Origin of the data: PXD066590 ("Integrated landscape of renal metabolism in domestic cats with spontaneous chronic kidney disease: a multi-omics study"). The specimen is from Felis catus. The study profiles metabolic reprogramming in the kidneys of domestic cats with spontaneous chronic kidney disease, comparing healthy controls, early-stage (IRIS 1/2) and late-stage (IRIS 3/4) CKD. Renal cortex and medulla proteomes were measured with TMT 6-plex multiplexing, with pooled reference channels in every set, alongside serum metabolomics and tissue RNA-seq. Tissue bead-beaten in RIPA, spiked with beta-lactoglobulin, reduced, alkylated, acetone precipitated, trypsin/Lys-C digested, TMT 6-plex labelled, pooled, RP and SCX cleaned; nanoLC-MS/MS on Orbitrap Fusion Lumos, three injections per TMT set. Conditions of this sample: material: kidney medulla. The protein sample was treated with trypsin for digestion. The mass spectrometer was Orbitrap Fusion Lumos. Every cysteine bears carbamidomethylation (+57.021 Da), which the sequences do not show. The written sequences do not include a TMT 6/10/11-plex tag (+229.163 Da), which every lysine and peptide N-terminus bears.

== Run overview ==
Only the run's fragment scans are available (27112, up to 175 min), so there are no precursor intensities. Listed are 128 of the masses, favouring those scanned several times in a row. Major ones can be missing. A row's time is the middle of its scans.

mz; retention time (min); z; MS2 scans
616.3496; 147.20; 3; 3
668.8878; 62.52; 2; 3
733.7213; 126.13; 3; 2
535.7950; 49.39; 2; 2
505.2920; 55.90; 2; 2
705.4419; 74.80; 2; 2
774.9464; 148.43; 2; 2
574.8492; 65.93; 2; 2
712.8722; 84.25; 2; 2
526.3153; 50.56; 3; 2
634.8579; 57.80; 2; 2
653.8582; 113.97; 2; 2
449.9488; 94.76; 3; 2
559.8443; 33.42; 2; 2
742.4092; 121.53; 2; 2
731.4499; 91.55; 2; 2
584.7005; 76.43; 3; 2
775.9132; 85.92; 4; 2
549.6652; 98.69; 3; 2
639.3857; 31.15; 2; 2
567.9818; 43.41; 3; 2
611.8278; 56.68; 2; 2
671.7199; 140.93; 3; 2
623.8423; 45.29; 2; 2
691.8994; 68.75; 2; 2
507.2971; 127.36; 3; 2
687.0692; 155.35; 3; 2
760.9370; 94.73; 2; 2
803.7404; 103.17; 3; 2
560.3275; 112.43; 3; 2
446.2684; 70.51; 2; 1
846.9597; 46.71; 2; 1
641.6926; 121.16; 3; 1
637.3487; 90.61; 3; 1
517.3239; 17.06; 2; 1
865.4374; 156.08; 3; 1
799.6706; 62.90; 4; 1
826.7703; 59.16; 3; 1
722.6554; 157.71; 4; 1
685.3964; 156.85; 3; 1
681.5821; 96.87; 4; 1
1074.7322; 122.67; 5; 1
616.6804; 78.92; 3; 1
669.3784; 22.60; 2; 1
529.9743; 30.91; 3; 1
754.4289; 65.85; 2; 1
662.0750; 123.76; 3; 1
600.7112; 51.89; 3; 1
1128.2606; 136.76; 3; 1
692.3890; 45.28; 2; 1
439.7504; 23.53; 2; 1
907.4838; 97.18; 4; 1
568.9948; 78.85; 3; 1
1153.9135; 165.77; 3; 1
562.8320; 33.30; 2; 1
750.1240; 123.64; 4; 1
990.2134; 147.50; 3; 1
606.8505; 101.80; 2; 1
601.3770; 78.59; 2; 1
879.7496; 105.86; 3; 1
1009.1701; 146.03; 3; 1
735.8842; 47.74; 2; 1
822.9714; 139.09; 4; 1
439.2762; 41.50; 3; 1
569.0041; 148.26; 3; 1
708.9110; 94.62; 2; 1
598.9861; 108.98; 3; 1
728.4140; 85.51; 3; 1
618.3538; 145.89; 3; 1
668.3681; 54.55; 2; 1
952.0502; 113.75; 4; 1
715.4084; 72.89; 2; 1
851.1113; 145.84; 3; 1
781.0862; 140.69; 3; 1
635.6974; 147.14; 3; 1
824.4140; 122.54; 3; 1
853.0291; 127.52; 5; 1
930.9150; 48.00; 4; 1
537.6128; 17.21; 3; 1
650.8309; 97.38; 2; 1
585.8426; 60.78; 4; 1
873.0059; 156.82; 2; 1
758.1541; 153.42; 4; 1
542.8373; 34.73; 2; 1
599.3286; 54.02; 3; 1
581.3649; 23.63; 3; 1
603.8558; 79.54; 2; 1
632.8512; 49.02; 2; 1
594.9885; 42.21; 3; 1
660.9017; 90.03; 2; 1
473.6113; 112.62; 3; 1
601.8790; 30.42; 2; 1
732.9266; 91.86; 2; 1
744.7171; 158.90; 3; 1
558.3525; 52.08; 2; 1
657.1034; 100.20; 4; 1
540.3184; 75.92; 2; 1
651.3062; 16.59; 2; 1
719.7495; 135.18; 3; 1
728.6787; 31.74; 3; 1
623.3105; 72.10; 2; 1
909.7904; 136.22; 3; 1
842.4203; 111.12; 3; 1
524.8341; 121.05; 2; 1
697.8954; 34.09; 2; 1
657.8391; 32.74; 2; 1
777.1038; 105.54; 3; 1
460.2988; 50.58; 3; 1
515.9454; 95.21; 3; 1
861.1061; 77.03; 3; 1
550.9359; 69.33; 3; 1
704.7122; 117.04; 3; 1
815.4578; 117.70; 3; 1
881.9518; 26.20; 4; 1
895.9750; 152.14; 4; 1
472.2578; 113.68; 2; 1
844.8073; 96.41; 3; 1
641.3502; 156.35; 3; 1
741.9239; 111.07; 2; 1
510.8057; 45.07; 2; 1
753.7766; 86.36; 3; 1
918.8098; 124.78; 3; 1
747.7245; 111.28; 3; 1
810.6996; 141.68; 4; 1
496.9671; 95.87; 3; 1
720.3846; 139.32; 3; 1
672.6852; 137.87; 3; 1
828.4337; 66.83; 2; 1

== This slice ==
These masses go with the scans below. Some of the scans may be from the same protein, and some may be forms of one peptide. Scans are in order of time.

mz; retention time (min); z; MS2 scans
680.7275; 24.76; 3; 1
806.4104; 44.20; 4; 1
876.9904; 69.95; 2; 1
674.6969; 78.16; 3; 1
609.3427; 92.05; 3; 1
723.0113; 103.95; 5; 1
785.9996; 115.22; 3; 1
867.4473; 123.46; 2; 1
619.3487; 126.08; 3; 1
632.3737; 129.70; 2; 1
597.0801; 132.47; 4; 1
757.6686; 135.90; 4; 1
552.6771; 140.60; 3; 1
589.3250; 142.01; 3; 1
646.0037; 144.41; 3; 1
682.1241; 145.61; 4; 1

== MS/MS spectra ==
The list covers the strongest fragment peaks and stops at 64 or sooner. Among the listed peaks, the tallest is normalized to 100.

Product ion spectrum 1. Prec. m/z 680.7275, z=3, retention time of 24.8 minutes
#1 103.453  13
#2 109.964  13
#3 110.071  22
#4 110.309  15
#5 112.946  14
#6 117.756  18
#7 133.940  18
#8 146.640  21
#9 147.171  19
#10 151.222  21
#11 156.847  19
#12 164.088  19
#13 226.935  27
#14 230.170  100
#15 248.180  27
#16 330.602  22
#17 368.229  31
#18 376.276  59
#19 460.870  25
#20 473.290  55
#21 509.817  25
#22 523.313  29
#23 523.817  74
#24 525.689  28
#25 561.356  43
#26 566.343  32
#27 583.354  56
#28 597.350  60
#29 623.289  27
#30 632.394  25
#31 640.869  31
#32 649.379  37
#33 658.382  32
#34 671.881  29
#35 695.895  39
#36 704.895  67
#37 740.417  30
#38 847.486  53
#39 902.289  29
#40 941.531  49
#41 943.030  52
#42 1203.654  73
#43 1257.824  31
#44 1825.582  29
Peaks accounted for: 230.170 = cleaved tag; 523.817 = b5(2+); 704.895 = b8(2+); 597.350 = b6(2+); 376.276 = y1; 473.290 = b4(2+); 847.486 = y6; 561.356 = y3; 695.895 = b8-H2O(2+); 640.869 = b7(2+); 740.417 = b9(2+); 632.394 = y4
Plausible peptides:
* KTQETFSQAGQK: 99%

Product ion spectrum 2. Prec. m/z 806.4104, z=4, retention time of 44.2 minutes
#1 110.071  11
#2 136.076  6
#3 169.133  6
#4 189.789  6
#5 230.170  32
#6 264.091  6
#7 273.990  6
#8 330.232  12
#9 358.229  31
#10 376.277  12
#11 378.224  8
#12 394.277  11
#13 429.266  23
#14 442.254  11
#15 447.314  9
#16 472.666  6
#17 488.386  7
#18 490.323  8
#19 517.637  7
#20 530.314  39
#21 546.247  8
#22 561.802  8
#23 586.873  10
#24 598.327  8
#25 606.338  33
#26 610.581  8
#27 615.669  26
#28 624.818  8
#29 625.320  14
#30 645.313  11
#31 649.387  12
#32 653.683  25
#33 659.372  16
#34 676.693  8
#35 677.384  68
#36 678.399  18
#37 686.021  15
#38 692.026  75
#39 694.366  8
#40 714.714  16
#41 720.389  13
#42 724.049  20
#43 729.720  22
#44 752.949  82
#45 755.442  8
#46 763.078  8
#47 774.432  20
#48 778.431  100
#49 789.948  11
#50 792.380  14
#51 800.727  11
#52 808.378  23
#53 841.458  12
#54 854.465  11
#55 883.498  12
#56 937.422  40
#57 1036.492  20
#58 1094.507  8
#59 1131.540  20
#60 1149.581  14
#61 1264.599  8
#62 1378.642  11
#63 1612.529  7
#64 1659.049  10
Peaks accounted for: none made
Plausible peptides: no peptide assigned

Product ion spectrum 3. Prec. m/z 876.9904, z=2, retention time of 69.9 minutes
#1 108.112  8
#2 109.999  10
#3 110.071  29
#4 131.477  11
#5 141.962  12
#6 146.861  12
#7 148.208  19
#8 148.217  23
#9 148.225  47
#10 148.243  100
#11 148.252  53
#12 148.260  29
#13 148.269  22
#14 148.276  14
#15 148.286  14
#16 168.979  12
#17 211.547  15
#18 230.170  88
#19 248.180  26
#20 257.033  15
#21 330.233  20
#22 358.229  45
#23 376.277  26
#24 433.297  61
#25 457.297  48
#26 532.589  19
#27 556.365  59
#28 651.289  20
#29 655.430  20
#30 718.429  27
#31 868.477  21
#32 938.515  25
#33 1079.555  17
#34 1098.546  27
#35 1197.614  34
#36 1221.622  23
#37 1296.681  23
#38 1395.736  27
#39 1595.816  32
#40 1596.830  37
Peaks accounted for: 230.170 = cleaved tag; 433.297 = y2; 556.365 = b3; 457.297 = b2; 358.229 = b1; 1197.614 = y9; 1098.546 = y8; 718.429 = y5; 376.277 = y1; 938.515 = y7; 1296.681 = y10; 1221.622 = b9; 868.477 = p-NH3(2+); 655.430 = b4; 330.233 = a1
Plausible peptides:
* QVVVCGYGEVGK: 99%

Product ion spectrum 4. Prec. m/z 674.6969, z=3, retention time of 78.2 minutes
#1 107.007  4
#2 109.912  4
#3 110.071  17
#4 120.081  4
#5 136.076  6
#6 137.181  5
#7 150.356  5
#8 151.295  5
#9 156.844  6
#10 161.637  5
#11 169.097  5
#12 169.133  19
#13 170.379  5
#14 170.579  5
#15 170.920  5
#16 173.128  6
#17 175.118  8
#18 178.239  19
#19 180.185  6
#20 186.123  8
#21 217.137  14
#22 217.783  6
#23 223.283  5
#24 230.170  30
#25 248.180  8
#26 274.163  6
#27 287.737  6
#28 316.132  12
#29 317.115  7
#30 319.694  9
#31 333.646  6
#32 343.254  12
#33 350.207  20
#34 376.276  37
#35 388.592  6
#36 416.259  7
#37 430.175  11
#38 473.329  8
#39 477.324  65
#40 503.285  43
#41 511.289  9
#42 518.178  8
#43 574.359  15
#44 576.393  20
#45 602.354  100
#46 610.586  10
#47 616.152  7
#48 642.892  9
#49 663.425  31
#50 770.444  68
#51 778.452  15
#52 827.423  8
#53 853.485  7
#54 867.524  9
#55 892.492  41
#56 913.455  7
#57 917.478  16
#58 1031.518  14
Peaks accounted for: 602.354 = b3; 770.444 = b5; 477.324 = y2; 503.285 = b2; 892.492 = y6; 376.276 = y1; 663.425 = y4; 230.170 = cleaved tag; 576.393 = y3; 917.478 = b6; 778.452 = y5; 574.359 = a3; 1031.518 = b7; 343.254 = b1; 316.132 = int(PAM[+15.9949]); 430.175 = int(PAM[+15.9949]N); 853.485 = b6-CH4SO; 169.097 = int(PA)
Plausible peptides:
* LCVPAM[+15.9949]NVNDSVTK: 99%

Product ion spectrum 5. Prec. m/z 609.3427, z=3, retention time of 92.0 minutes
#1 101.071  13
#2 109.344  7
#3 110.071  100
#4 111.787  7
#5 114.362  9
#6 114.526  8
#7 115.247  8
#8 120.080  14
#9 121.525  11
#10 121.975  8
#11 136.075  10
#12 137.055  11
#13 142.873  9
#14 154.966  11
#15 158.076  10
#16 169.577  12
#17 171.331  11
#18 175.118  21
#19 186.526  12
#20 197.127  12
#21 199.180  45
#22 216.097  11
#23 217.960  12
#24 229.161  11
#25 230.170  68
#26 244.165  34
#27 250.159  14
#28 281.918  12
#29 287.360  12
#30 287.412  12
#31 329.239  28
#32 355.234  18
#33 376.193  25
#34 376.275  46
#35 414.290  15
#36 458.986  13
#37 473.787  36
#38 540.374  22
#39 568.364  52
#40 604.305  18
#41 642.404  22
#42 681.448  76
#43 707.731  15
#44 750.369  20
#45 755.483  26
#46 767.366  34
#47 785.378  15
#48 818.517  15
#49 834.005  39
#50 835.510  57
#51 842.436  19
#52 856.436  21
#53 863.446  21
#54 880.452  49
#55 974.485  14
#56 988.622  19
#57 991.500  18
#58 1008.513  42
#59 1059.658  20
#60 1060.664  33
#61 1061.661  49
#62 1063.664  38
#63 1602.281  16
Peaks accounted for: 110.071 = immonium H; 681.448 = b5; 230.170 = cleaved tag; 568.364 = b4; 880.452 = y7; 1008.513 = y8; 473.787 = b7(2+); 767.366 = y6; 329.239 = b1; 376.193 = y3; 540.374 = a4; 175.118 = y1; 1059.658 = b8; 604.305 = y5; 818.517 = b6; 101.071 = immonium Q; 136.075 = immonium Y
Plausible peptides:
* VPAAIHQLYLDSNR: 99%

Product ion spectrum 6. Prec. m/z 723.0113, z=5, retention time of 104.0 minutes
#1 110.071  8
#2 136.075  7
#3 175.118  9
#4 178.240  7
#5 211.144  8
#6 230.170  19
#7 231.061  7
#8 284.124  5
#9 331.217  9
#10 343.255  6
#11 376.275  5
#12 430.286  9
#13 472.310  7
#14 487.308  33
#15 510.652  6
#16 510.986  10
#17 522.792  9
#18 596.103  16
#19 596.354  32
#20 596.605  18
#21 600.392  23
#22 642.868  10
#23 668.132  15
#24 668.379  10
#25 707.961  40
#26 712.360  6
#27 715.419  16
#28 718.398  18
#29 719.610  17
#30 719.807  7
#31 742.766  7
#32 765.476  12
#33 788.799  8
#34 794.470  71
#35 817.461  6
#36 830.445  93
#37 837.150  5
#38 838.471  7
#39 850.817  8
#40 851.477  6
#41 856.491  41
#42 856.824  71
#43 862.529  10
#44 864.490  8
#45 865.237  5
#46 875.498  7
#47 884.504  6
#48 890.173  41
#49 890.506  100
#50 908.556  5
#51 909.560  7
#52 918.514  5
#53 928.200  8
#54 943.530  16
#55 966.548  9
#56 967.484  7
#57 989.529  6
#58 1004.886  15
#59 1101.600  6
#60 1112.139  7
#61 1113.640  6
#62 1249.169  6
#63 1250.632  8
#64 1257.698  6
Peaks accounted for: 890.506 = y19(3+) M+1; 830.445 = b6; 794.470 = y16(3+); 856.824 = y18(3+) M+1; 856.491 = y18(3+); 890.173 = y19(3+); 707.961 = y8(2+); 487.308 = b3; 600.392 = b4; 230.170 = cleaved tag; 719.610 = p-NH3(5+); 715.419 = b5; 943.530 = b7; 765.476 = y9(2+); 510.986 = y9(3+) M+1; 430.286 = b2; 331.217 = b1; 175.118 = y1; 211.144 = int(PL); 231.061 = int(DD); 719.807 = p-NH3(5+) M+1; 472.310 = y8(3+); 510.652 = y9(3+); 1101.600 = b9; 284.124 = int(GEP)
Plausible peptides:
* TVGIDDLTGEPLIQREDDKPETVVKR: 99%

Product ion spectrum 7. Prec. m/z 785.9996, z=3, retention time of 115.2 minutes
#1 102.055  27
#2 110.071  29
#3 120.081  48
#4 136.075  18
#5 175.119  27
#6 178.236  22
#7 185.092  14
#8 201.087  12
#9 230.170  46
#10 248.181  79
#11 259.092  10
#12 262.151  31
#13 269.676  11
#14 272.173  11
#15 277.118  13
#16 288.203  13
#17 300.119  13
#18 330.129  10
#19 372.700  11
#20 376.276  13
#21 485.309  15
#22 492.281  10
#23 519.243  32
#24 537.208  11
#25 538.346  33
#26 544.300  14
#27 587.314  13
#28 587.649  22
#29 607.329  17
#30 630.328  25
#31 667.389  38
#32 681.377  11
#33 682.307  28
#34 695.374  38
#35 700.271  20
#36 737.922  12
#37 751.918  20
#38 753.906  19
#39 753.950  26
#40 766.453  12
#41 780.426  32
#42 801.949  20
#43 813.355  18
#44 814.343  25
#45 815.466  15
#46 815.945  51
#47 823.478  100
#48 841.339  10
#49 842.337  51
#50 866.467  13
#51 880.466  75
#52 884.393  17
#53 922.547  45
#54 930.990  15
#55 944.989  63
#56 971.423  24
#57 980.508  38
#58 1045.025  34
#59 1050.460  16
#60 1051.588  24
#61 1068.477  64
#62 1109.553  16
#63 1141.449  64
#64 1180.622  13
Peaks accounted for: 1068.477 = y9; 1141.449 = b7; 842.337 = b4; 120.081 = immonium F; 230.170 = cleaved tag; 519.243 = b2; 262.151 = y2; 682.307 = b3; 175.119 = y1; 102.055 = immonium E; 814.343 = a4; 971.423 = y8; 700.271 = y5; 813.355 = y6; 136.075 = immonium Y; 884.393 = y7; 1050.460 = y9-H2O; 300.119 = int(PSD); 537.208 = y4
Plausible peptides:
* ECYCPSDFPSALYCDSR: 99%

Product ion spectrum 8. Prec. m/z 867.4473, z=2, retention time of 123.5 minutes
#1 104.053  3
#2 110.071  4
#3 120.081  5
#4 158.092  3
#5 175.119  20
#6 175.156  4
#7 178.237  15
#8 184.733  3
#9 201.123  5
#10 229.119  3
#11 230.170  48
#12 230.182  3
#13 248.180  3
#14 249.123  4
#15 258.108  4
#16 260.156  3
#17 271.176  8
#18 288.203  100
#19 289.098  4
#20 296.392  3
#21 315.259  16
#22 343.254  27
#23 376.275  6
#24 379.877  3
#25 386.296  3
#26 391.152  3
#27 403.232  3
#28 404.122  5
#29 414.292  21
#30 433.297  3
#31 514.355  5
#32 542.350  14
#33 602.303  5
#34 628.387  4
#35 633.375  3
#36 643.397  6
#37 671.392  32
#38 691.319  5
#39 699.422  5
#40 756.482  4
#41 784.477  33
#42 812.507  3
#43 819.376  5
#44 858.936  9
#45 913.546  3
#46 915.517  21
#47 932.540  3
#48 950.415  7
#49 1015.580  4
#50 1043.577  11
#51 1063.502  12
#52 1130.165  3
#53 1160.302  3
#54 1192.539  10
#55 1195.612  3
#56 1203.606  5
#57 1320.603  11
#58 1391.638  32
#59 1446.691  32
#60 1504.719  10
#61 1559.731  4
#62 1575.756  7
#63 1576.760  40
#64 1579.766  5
Peaks accounted for: 288.203 = y2; 230.170 = cleaved tag; 784.477 = b5; 671.392 = b4; 1446.691 = b11; 1391.638 = y12; 343.254 = b1; 915.517 = b6; 414.292 = b2; 175.119 = y1; 315.259 = a1; 542.350 = b3; 1063.502 = y9; 1320.603 = y11; 1043.577 = b7; 1192.539 = y10; 858.936 = p-NH3(2+); 271.176 = y2-NH3; 950.415 = y8; 643.397 = a4; 1203.606 = b8; 201.123 = int(DL-CO); 514.355 = a3; 404.122 = int(CGAD); 819.376 = y7; 691.319 = y6; 258.108 = int(QE); 289.098 = int(QC); 756.482 = a5; 1015.580 = a7; 158.092 = y1-NH3; 104.053 = immonium M; 386.296 = a2; 403.232 = y3; 229.119 = int(DL)
Plausible peptides:
* LAQELMQCGADLR: 99%

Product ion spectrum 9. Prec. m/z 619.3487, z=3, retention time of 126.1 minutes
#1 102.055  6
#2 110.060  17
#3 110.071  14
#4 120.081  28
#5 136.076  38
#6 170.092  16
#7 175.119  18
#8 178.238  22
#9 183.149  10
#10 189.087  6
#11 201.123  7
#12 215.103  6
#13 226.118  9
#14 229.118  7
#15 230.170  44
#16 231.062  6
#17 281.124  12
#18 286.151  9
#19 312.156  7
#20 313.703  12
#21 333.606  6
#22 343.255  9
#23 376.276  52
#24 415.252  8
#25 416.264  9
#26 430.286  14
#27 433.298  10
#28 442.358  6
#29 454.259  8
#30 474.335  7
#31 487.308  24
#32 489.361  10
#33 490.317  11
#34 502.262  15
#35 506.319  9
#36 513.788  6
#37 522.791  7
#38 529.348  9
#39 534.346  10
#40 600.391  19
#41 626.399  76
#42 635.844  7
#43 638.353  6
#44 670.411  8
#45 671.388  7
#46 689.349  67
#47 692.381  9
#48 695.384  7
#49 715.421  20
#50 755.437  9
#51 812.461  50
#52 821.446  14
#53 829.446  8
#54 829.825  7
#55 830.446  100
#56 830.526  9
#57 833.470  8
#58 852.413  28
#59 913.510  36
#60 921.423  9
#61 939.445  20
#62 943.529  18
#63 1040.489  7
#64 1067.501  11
Compared with scan 6, this peptide measures about 1755.00 Da lighter. The peaks in common include that scan's b2, b3, b4, b5, b6, b7 and y1.
Peaks accounted for: 830.446 = b6; 626.399 = y5; 812.461 = y7; 230.170 = cleaved tag; 913.510 = y8; 487.308 = b3; 715.421 = b5; 600.391 = b4; 943.529 = b7; 175.119 = y1; 430.286 = b2; 313.703 = y5(2+); 416.264 = y3; 755.437 = y6; 286.151 = y2-NH3; 529.348 = y4; 102.055 = immonium E
Plausible peptides:
* TVGIDDLTGEPLIQR: 99%

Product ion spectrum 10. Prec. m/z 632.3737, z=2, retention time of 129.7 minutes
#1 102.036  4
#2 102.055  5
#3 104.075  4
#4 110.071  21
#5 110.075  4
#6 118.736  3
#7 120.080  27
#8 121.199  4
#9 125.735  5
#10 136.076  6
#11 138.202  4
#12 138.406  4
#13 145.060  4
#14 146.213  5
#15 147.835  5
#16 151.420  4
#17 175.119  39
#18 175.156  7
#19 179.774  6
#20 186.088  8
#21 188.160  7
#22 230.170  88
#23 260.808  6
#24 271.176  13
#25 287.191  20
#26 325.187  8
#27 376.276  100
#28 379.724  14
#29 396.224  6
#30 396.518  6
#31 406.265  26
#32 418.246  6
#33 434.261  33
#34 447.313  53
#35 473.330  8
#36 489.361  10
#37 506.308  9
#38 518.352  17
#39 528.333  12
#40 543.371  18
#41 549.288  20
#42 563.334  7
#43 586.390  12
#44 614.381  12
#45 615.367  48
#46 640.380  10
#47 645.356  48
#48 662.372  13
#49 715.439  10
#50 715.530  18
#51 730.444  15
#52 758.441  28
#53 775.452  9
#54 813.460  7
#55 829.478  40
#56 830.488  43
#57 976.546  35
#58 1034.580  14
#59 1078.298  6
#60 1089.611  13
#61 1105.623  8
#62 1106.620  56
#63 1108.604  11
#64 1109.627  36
Peaks accounted for: 230.170 = cleaved tag; 645.356 = b4; 830.488 = y7; 829.478 = b6; 175.119 = y1; 976.546 = b7; 434.261 = b2; 758.441 = b5; 120.080 = immonium F; 406.265 = a2; 287.191 = b1; 730.444 = a5; 271.176 = y2-NH3; 506.308 = y4; 325.187 = int(PNL); 813.460 = y7-NH3; 396.224 = int(PNLA); 418.246 = y3-NH3
Plausible peptides:
* GFPNLAFIR: 99%

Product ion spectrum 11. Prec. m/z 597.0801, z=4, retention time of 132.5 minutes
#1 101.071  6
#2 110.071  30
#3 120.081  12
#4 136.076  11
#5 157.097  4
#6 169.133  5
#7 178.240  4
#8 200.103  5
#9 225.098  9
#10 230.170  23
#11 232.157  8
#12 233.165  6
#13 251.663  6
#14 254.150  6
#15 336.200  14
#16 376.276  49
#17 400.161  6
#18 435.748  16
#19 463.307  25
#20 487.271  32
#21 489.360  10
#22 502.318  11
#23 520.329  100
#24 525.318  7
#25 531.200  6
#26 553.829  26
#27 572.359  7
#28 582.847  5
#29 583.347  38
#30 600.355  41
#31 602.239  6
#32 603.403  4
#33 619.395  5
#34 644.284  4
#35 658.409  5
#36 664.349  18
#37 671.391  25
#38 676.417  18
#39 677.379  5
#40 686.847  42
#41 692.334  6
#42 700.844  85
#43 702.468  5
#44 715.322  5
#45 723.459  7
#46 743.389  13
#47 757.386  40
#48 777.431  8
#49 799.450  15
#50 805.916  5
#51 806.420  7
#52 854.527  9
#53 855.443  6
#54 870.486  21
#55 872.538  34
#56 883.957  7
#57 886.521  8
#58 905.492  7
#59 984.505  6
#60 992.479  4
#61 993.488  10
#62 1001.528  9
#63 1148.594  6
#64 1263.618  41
Peaks accounted for: 520.329 = y3; 700.844 = b10(2+); 376.276 = y1; 1263.618 = b9; 600.355 = b3; 757.386 = b11(2+); 872.538 = y7; 487.271 = b2; 110.071 = immonium H; 463.307 = y2; 671.391 = b4; 230.170 = cleaved tag; 870.486 = b6; 676.417 = y5; 799.450 = b5; 120.081 = immonium F; 502.318 = y3-H2O; 854.527 = y7-H2O; 1001.528 = b7; 232.157 = y2(2+); 883.957 = b14(2+); 806.420 = b12(2+) M+1; 572.359 = a3; 855.443 = b13(2+); 400.161 = int(FDH); 692.334 = b10-NH3(2+); 251.663 = y3-H2O(2+); 254.150 = int(PVG); 1148.594 = b8; 531.200 = int(MFDH); 984.505 = b7-NH3; 101.071 = immonium Q; 805.916 = b12(2+); 619.395 = y4; 200.103 = int(AQ); 658.409 = y5-H2O; 157.097 = int(VG)
Plausible peptides:
* EQLAQAMFDHIPVGVGSK: 99%

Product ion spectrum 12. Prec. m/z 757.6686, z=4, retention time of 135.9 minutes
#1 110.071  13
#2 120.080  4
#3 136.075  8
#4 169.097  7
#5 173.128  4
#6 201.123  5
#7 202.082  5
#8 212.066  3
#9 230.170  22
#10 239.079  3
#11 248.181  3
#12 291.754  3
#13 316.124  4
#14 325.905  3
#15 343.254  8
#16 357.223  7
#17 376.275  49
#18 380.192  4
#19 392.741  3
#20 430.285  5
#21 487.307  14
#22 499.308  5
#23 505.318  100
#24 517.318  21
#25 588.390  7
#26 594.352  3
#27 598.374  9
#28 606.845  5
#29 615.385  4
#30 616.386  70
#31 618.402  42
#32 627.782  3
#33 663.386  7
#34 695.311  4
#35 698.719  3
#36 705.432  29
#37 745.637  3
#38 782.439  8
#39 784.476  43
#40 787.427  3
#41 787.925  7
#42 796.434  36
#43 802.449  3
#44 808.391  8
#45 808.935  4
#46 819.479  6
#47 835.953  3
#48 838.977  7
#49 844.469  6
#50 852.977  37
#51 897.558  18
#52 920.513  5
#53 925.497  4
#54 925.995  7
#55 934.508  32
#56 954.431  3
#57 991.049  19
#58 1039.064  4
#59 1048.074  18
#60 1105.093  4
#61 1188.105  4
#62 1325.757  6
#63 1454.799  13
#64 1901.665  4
Peaks accounted for: 505.318 = y2; 616.386 = b4; 376.275 = y1; 784.476 = b6; 618.402 = y3; 852.977 = b14(2+); 796.434 = b13(2+); 934.508 = b15(2+); 705.432 = y4; 230.170 = cleaved tag; 517.318 = b3; 991.049 = b16(2+); 1048.074 = b17(2+); 897.558 = b7; 487.307 = y2-H2O; 110.071 = immonium H; 1454.799 = b12; 598.374 = b4-H2O; 343.254 = b1; 136.075 = immonium Y; 588.390 = a4; 787.925 = b13-NH3(2+); 169.097 = int(PA); 925.995 = b15-NH3(2+); 844.469 = b14-NH3(2+); 819.479 = y5; 1325.757 = b11; 499.308 = b3-H2O; 202.082 = int(SN); 201.123 = int(IS); 430.285 = b2; 380.192 = int(LEH); 316.124 = int(SNN); 1039.064 = b17-H2O(2+); 1105.093 = b18(2+); 173.128 = int(IS-CO); 925.497 = b15-H2O(2+); 787.427 = y11(2+); 802.449 = y5-NH3
Plausible peptides:
* ISSVPAISNNLEHLYLNNNSIEK: 99%

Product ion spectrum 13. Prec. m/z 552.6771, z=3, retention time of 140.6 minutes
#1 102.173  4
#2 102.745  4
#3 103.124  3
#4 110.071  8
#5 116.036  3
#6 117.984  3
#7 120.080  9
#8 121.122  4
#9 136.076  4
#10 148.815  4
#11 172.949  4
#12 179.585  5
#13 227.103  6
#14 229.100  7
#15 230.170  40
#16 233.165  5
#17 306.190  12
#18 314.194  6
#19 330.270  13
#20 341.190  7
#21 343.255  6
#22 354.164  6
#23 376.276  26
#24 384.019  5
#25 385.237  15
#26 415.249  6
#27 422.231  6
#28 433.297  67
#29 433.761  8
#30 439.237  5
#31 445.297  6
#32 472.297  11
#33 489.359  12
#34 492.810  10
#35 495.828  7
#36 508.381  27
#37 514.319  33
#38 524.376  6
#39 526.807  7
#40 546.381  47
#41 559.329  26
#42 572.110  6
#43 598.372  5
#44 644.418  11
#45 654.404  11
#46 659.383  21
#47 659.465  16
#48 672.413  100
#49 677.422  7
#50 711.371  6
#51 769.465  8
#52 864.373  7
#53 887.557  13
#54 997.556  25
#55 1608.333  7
Peaks accounted for: 672.413 = b4; 433.297 = y2; 546.381 = y3; 230.170 = cleaved tag; 376.276 = y1; 559.329 = b3; 997.556 = b7; 659.465 = y4; 887.557 = y6; 644.418 = a4; 472.297 = b2; 654.404 = b4-H2O; 492.810 = y7(2+); 769.465 = b5; 229.100 = int(PM); 343.255 = b1; 439.237 = int(LPPM)
Plausible peptides:
* IESLPPMIIGK: 99%

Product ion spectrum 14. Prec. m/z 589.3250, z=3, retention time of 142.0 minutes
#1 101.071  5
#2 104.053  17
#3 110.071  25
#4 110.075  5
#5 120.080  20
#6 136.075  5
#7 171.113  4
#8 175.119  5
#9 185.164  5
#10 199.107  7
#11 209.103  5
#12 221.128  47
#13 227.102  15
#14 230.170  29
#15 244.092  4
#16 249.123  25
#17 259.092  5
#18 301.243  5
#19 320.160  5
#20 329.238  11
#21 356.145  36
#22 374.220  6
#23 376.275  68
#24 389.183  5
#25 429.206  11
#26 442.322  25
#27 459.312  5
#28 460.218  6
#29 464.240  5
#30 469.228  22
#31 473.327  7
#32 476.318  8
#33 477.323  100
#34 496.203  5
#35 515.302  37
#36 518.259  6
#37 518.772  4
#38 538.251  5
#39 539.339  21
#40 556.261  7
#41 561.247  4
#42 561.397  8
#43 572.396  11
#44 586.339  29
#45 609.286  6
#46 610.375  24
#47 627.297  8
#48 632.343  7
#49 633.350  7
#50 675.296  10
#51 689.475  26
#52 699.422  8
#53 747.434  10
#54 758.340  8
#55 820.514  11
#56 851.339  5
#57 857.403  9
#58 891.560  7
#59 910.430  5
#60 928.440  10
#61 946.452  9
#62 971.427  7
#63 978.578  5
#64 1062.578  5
Peaks accounted for: none made
Plausible peptides: none found

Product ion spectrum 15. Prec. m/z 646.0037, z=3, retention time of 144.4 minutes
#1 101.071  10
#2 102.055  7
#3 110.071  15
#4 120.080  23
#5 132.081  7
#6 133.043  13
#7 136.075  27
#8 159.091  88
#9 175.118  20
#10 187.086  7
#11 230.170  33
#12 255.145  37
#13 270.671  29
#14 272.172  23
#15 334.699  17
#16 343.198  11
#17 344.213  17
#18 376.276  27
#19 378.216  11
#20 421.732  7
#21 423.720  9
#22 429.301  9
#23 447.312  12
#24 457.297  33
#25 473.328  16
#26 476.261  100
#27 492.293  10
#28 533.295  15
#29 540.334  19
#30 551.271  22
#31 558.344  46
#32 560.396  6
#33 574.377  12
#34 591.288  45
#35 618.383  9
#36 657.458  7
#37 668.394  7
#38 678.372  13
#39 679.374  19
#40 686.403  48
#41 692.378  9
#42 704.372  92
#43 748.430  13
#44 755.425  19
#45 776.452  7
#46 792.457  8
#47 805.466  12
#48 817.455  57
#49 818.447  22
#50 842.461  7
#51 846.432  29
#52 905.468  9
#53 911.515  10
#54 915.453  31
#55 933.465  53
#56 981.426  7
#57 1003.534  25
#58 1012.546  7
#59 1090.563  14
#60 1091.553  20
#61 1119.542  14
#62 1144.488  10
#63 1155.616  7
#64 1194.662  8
Peaks accounted for: 476.261 = y4; 704.372 = y6; 159.091 = immonium W; 817.455 = y7; 933.465 = b6; 686.403 = b4; 558.344 = b3; 591.288 = y5; 255.145 = y2-NH3; 230.170 = cleaved tag; 457.297 = b2; 915.453 = b6-H2O; 846.432 = b5; 1003.534 = y8; 120.080 = immonium F; 272.172 = y2; 1091.553 = a7; 175.118 = y1; 540.334 = b3-H2O; 344.213 = b1; 1119.542 = b7; 1090.563 = y9; 133.043 = immonium C(cam); 343.198 = int(LTQ); 101.071 = immonium Q; 429.301 = a2; 905.468 = a6; 668.394 = b4-H2O
Plausible peptides:
* NLTQCSWLLDGFPR: 99%

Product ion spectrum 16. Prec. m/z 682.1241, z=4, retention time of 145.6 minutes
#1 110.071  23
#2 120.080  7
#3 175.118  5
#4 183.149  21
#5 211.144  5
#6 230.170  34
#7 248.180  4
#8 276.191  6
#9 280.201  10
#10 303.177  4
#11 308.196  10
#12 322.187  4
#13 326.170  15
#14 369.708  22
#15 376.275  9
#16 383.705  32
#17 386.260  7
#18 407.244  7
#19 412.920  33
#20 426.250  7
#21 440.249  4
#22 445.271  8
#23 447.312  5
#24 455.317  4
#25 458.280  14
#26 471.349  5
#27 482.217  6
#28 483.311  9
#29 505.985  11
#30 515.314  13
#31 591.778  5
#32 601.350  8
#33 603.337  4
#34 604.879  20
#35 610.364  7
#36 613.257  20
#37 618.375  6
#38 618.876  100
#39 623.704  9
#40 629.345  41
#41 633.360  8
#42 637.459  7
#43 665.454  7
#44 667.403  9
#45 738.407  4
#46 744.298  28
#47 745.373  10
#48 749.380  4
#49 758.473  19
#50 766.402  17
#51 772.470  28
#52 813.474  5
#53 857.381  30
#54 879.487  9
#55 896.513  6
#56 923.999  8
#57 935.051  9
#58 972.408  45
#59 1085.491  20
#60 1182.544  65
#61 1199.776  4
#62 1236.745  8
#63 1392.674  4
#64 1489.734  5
Peaks accounted for: 618.876 = b7(2+); 1182.544 = y9; 972.408 = y7; 629.345 = b4; 230.170 = cleaved tag; 412.920 = b7(3+); 383.705 = b5(2+); 857.381 = y6; 772.470 = b10(2+); 744.298 = y5; 110.071 = immonium H; 183.149 = int(PI-CO); 1085.491 = y8; 613.257 = y4; 766.402 = b5; 326.170 = int(PLD); 458.280 = b2; 515.314 = b10(3+); 308.196 = int(PPI); 745.373 = y12(2+); 667.403 = b8(2+); 623.704 = b13(3+); 879.487 = b6; 935.051 = b13(2+); 601.350 = a4; 445.271 = b8(3+); 1236.745 = b7; 923.999 = y13(2+); 633.360 = int(PPIPLD); 665.454 = int(LKPP); 610.364 = b7-NH3(2+); 120.080 = immonium F; 482.217 = y3; 175.118 = y1; 591.778 = y9(2+); 471.349 = int(LK); 211.144 = int(PI); 1489.734 = y12; 455.317 = int(KP); 738.407 = a5; 440.249 = b6(2+); 1392.674 = y11; 749.380 = b5-NH3; 322.187 = y2
Plausible peptides:
* LDGNHLKPPIPLDLMMCFR: 99%

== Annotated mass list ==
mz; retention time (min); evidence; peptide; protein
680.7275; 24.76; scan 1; KTQETFSQAGQK; TPD52L2
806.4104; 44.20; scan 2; no label; -
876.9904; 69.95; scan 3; QVVVCGYGEVGK; AHCYL2
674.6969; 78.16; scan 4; LCVPAM[+15.9949]NVNDSVTK; AHCYL2
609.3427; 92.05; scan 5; VPAAIHQLYLDSNR; PRELP
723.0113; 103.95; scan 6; TVGIDDLTGEPLIQREDDKPETVVKR; AK3
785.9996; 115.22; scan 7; ECYCPSDFPSALYCDSR; PRELP
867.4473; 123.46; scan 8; LAQELMQCGADLR; UPP1
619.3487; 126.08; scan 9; TVGIDDLTGEPLIQR; AK3
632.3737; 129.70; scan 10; GFPNLAFIR; PRELP
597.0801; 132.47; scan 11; EQLAQAMFDHIPVGVGSK; RTCB
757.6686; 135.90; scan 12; ISSVPAISNNLEHLYLNNNSIEK; PRELP
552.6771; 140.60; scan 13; IESLPPMIIGK; LRRC57
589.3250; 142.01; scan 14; no label; -
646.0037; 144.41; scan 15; NLTQCSWLLDGFPR; AK3
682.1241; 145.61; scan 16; LDGNHLKPPIPLDLMMCFR; PRELP

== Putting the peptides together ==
- Scans 3 and 4: 2 peptides of S-adenosyl-L-homocysteine hydrolase NAD binding domain-containing protein (AHCYL2, A0ABI7WU73). These scans cover residues 250-263 and 292-303 of its 509 residues.
- Scans 5, 7, 10, 12 and 16: 5 peptides of LRRNT domain-containing protein (PRELP, A0ABI7XYS0). These scans cover residues 73-89, 237-250, 261-269, 300-322 and 354-372 of its 379 residues.
- Scans 6, 9 and 15: 3 peptides of GTP:AMP phosphotransferase AK3, mitochondrial (AK3, A0ABI7WSE2). These scans cover residues 81-94 and 147-172 of its 227 residues.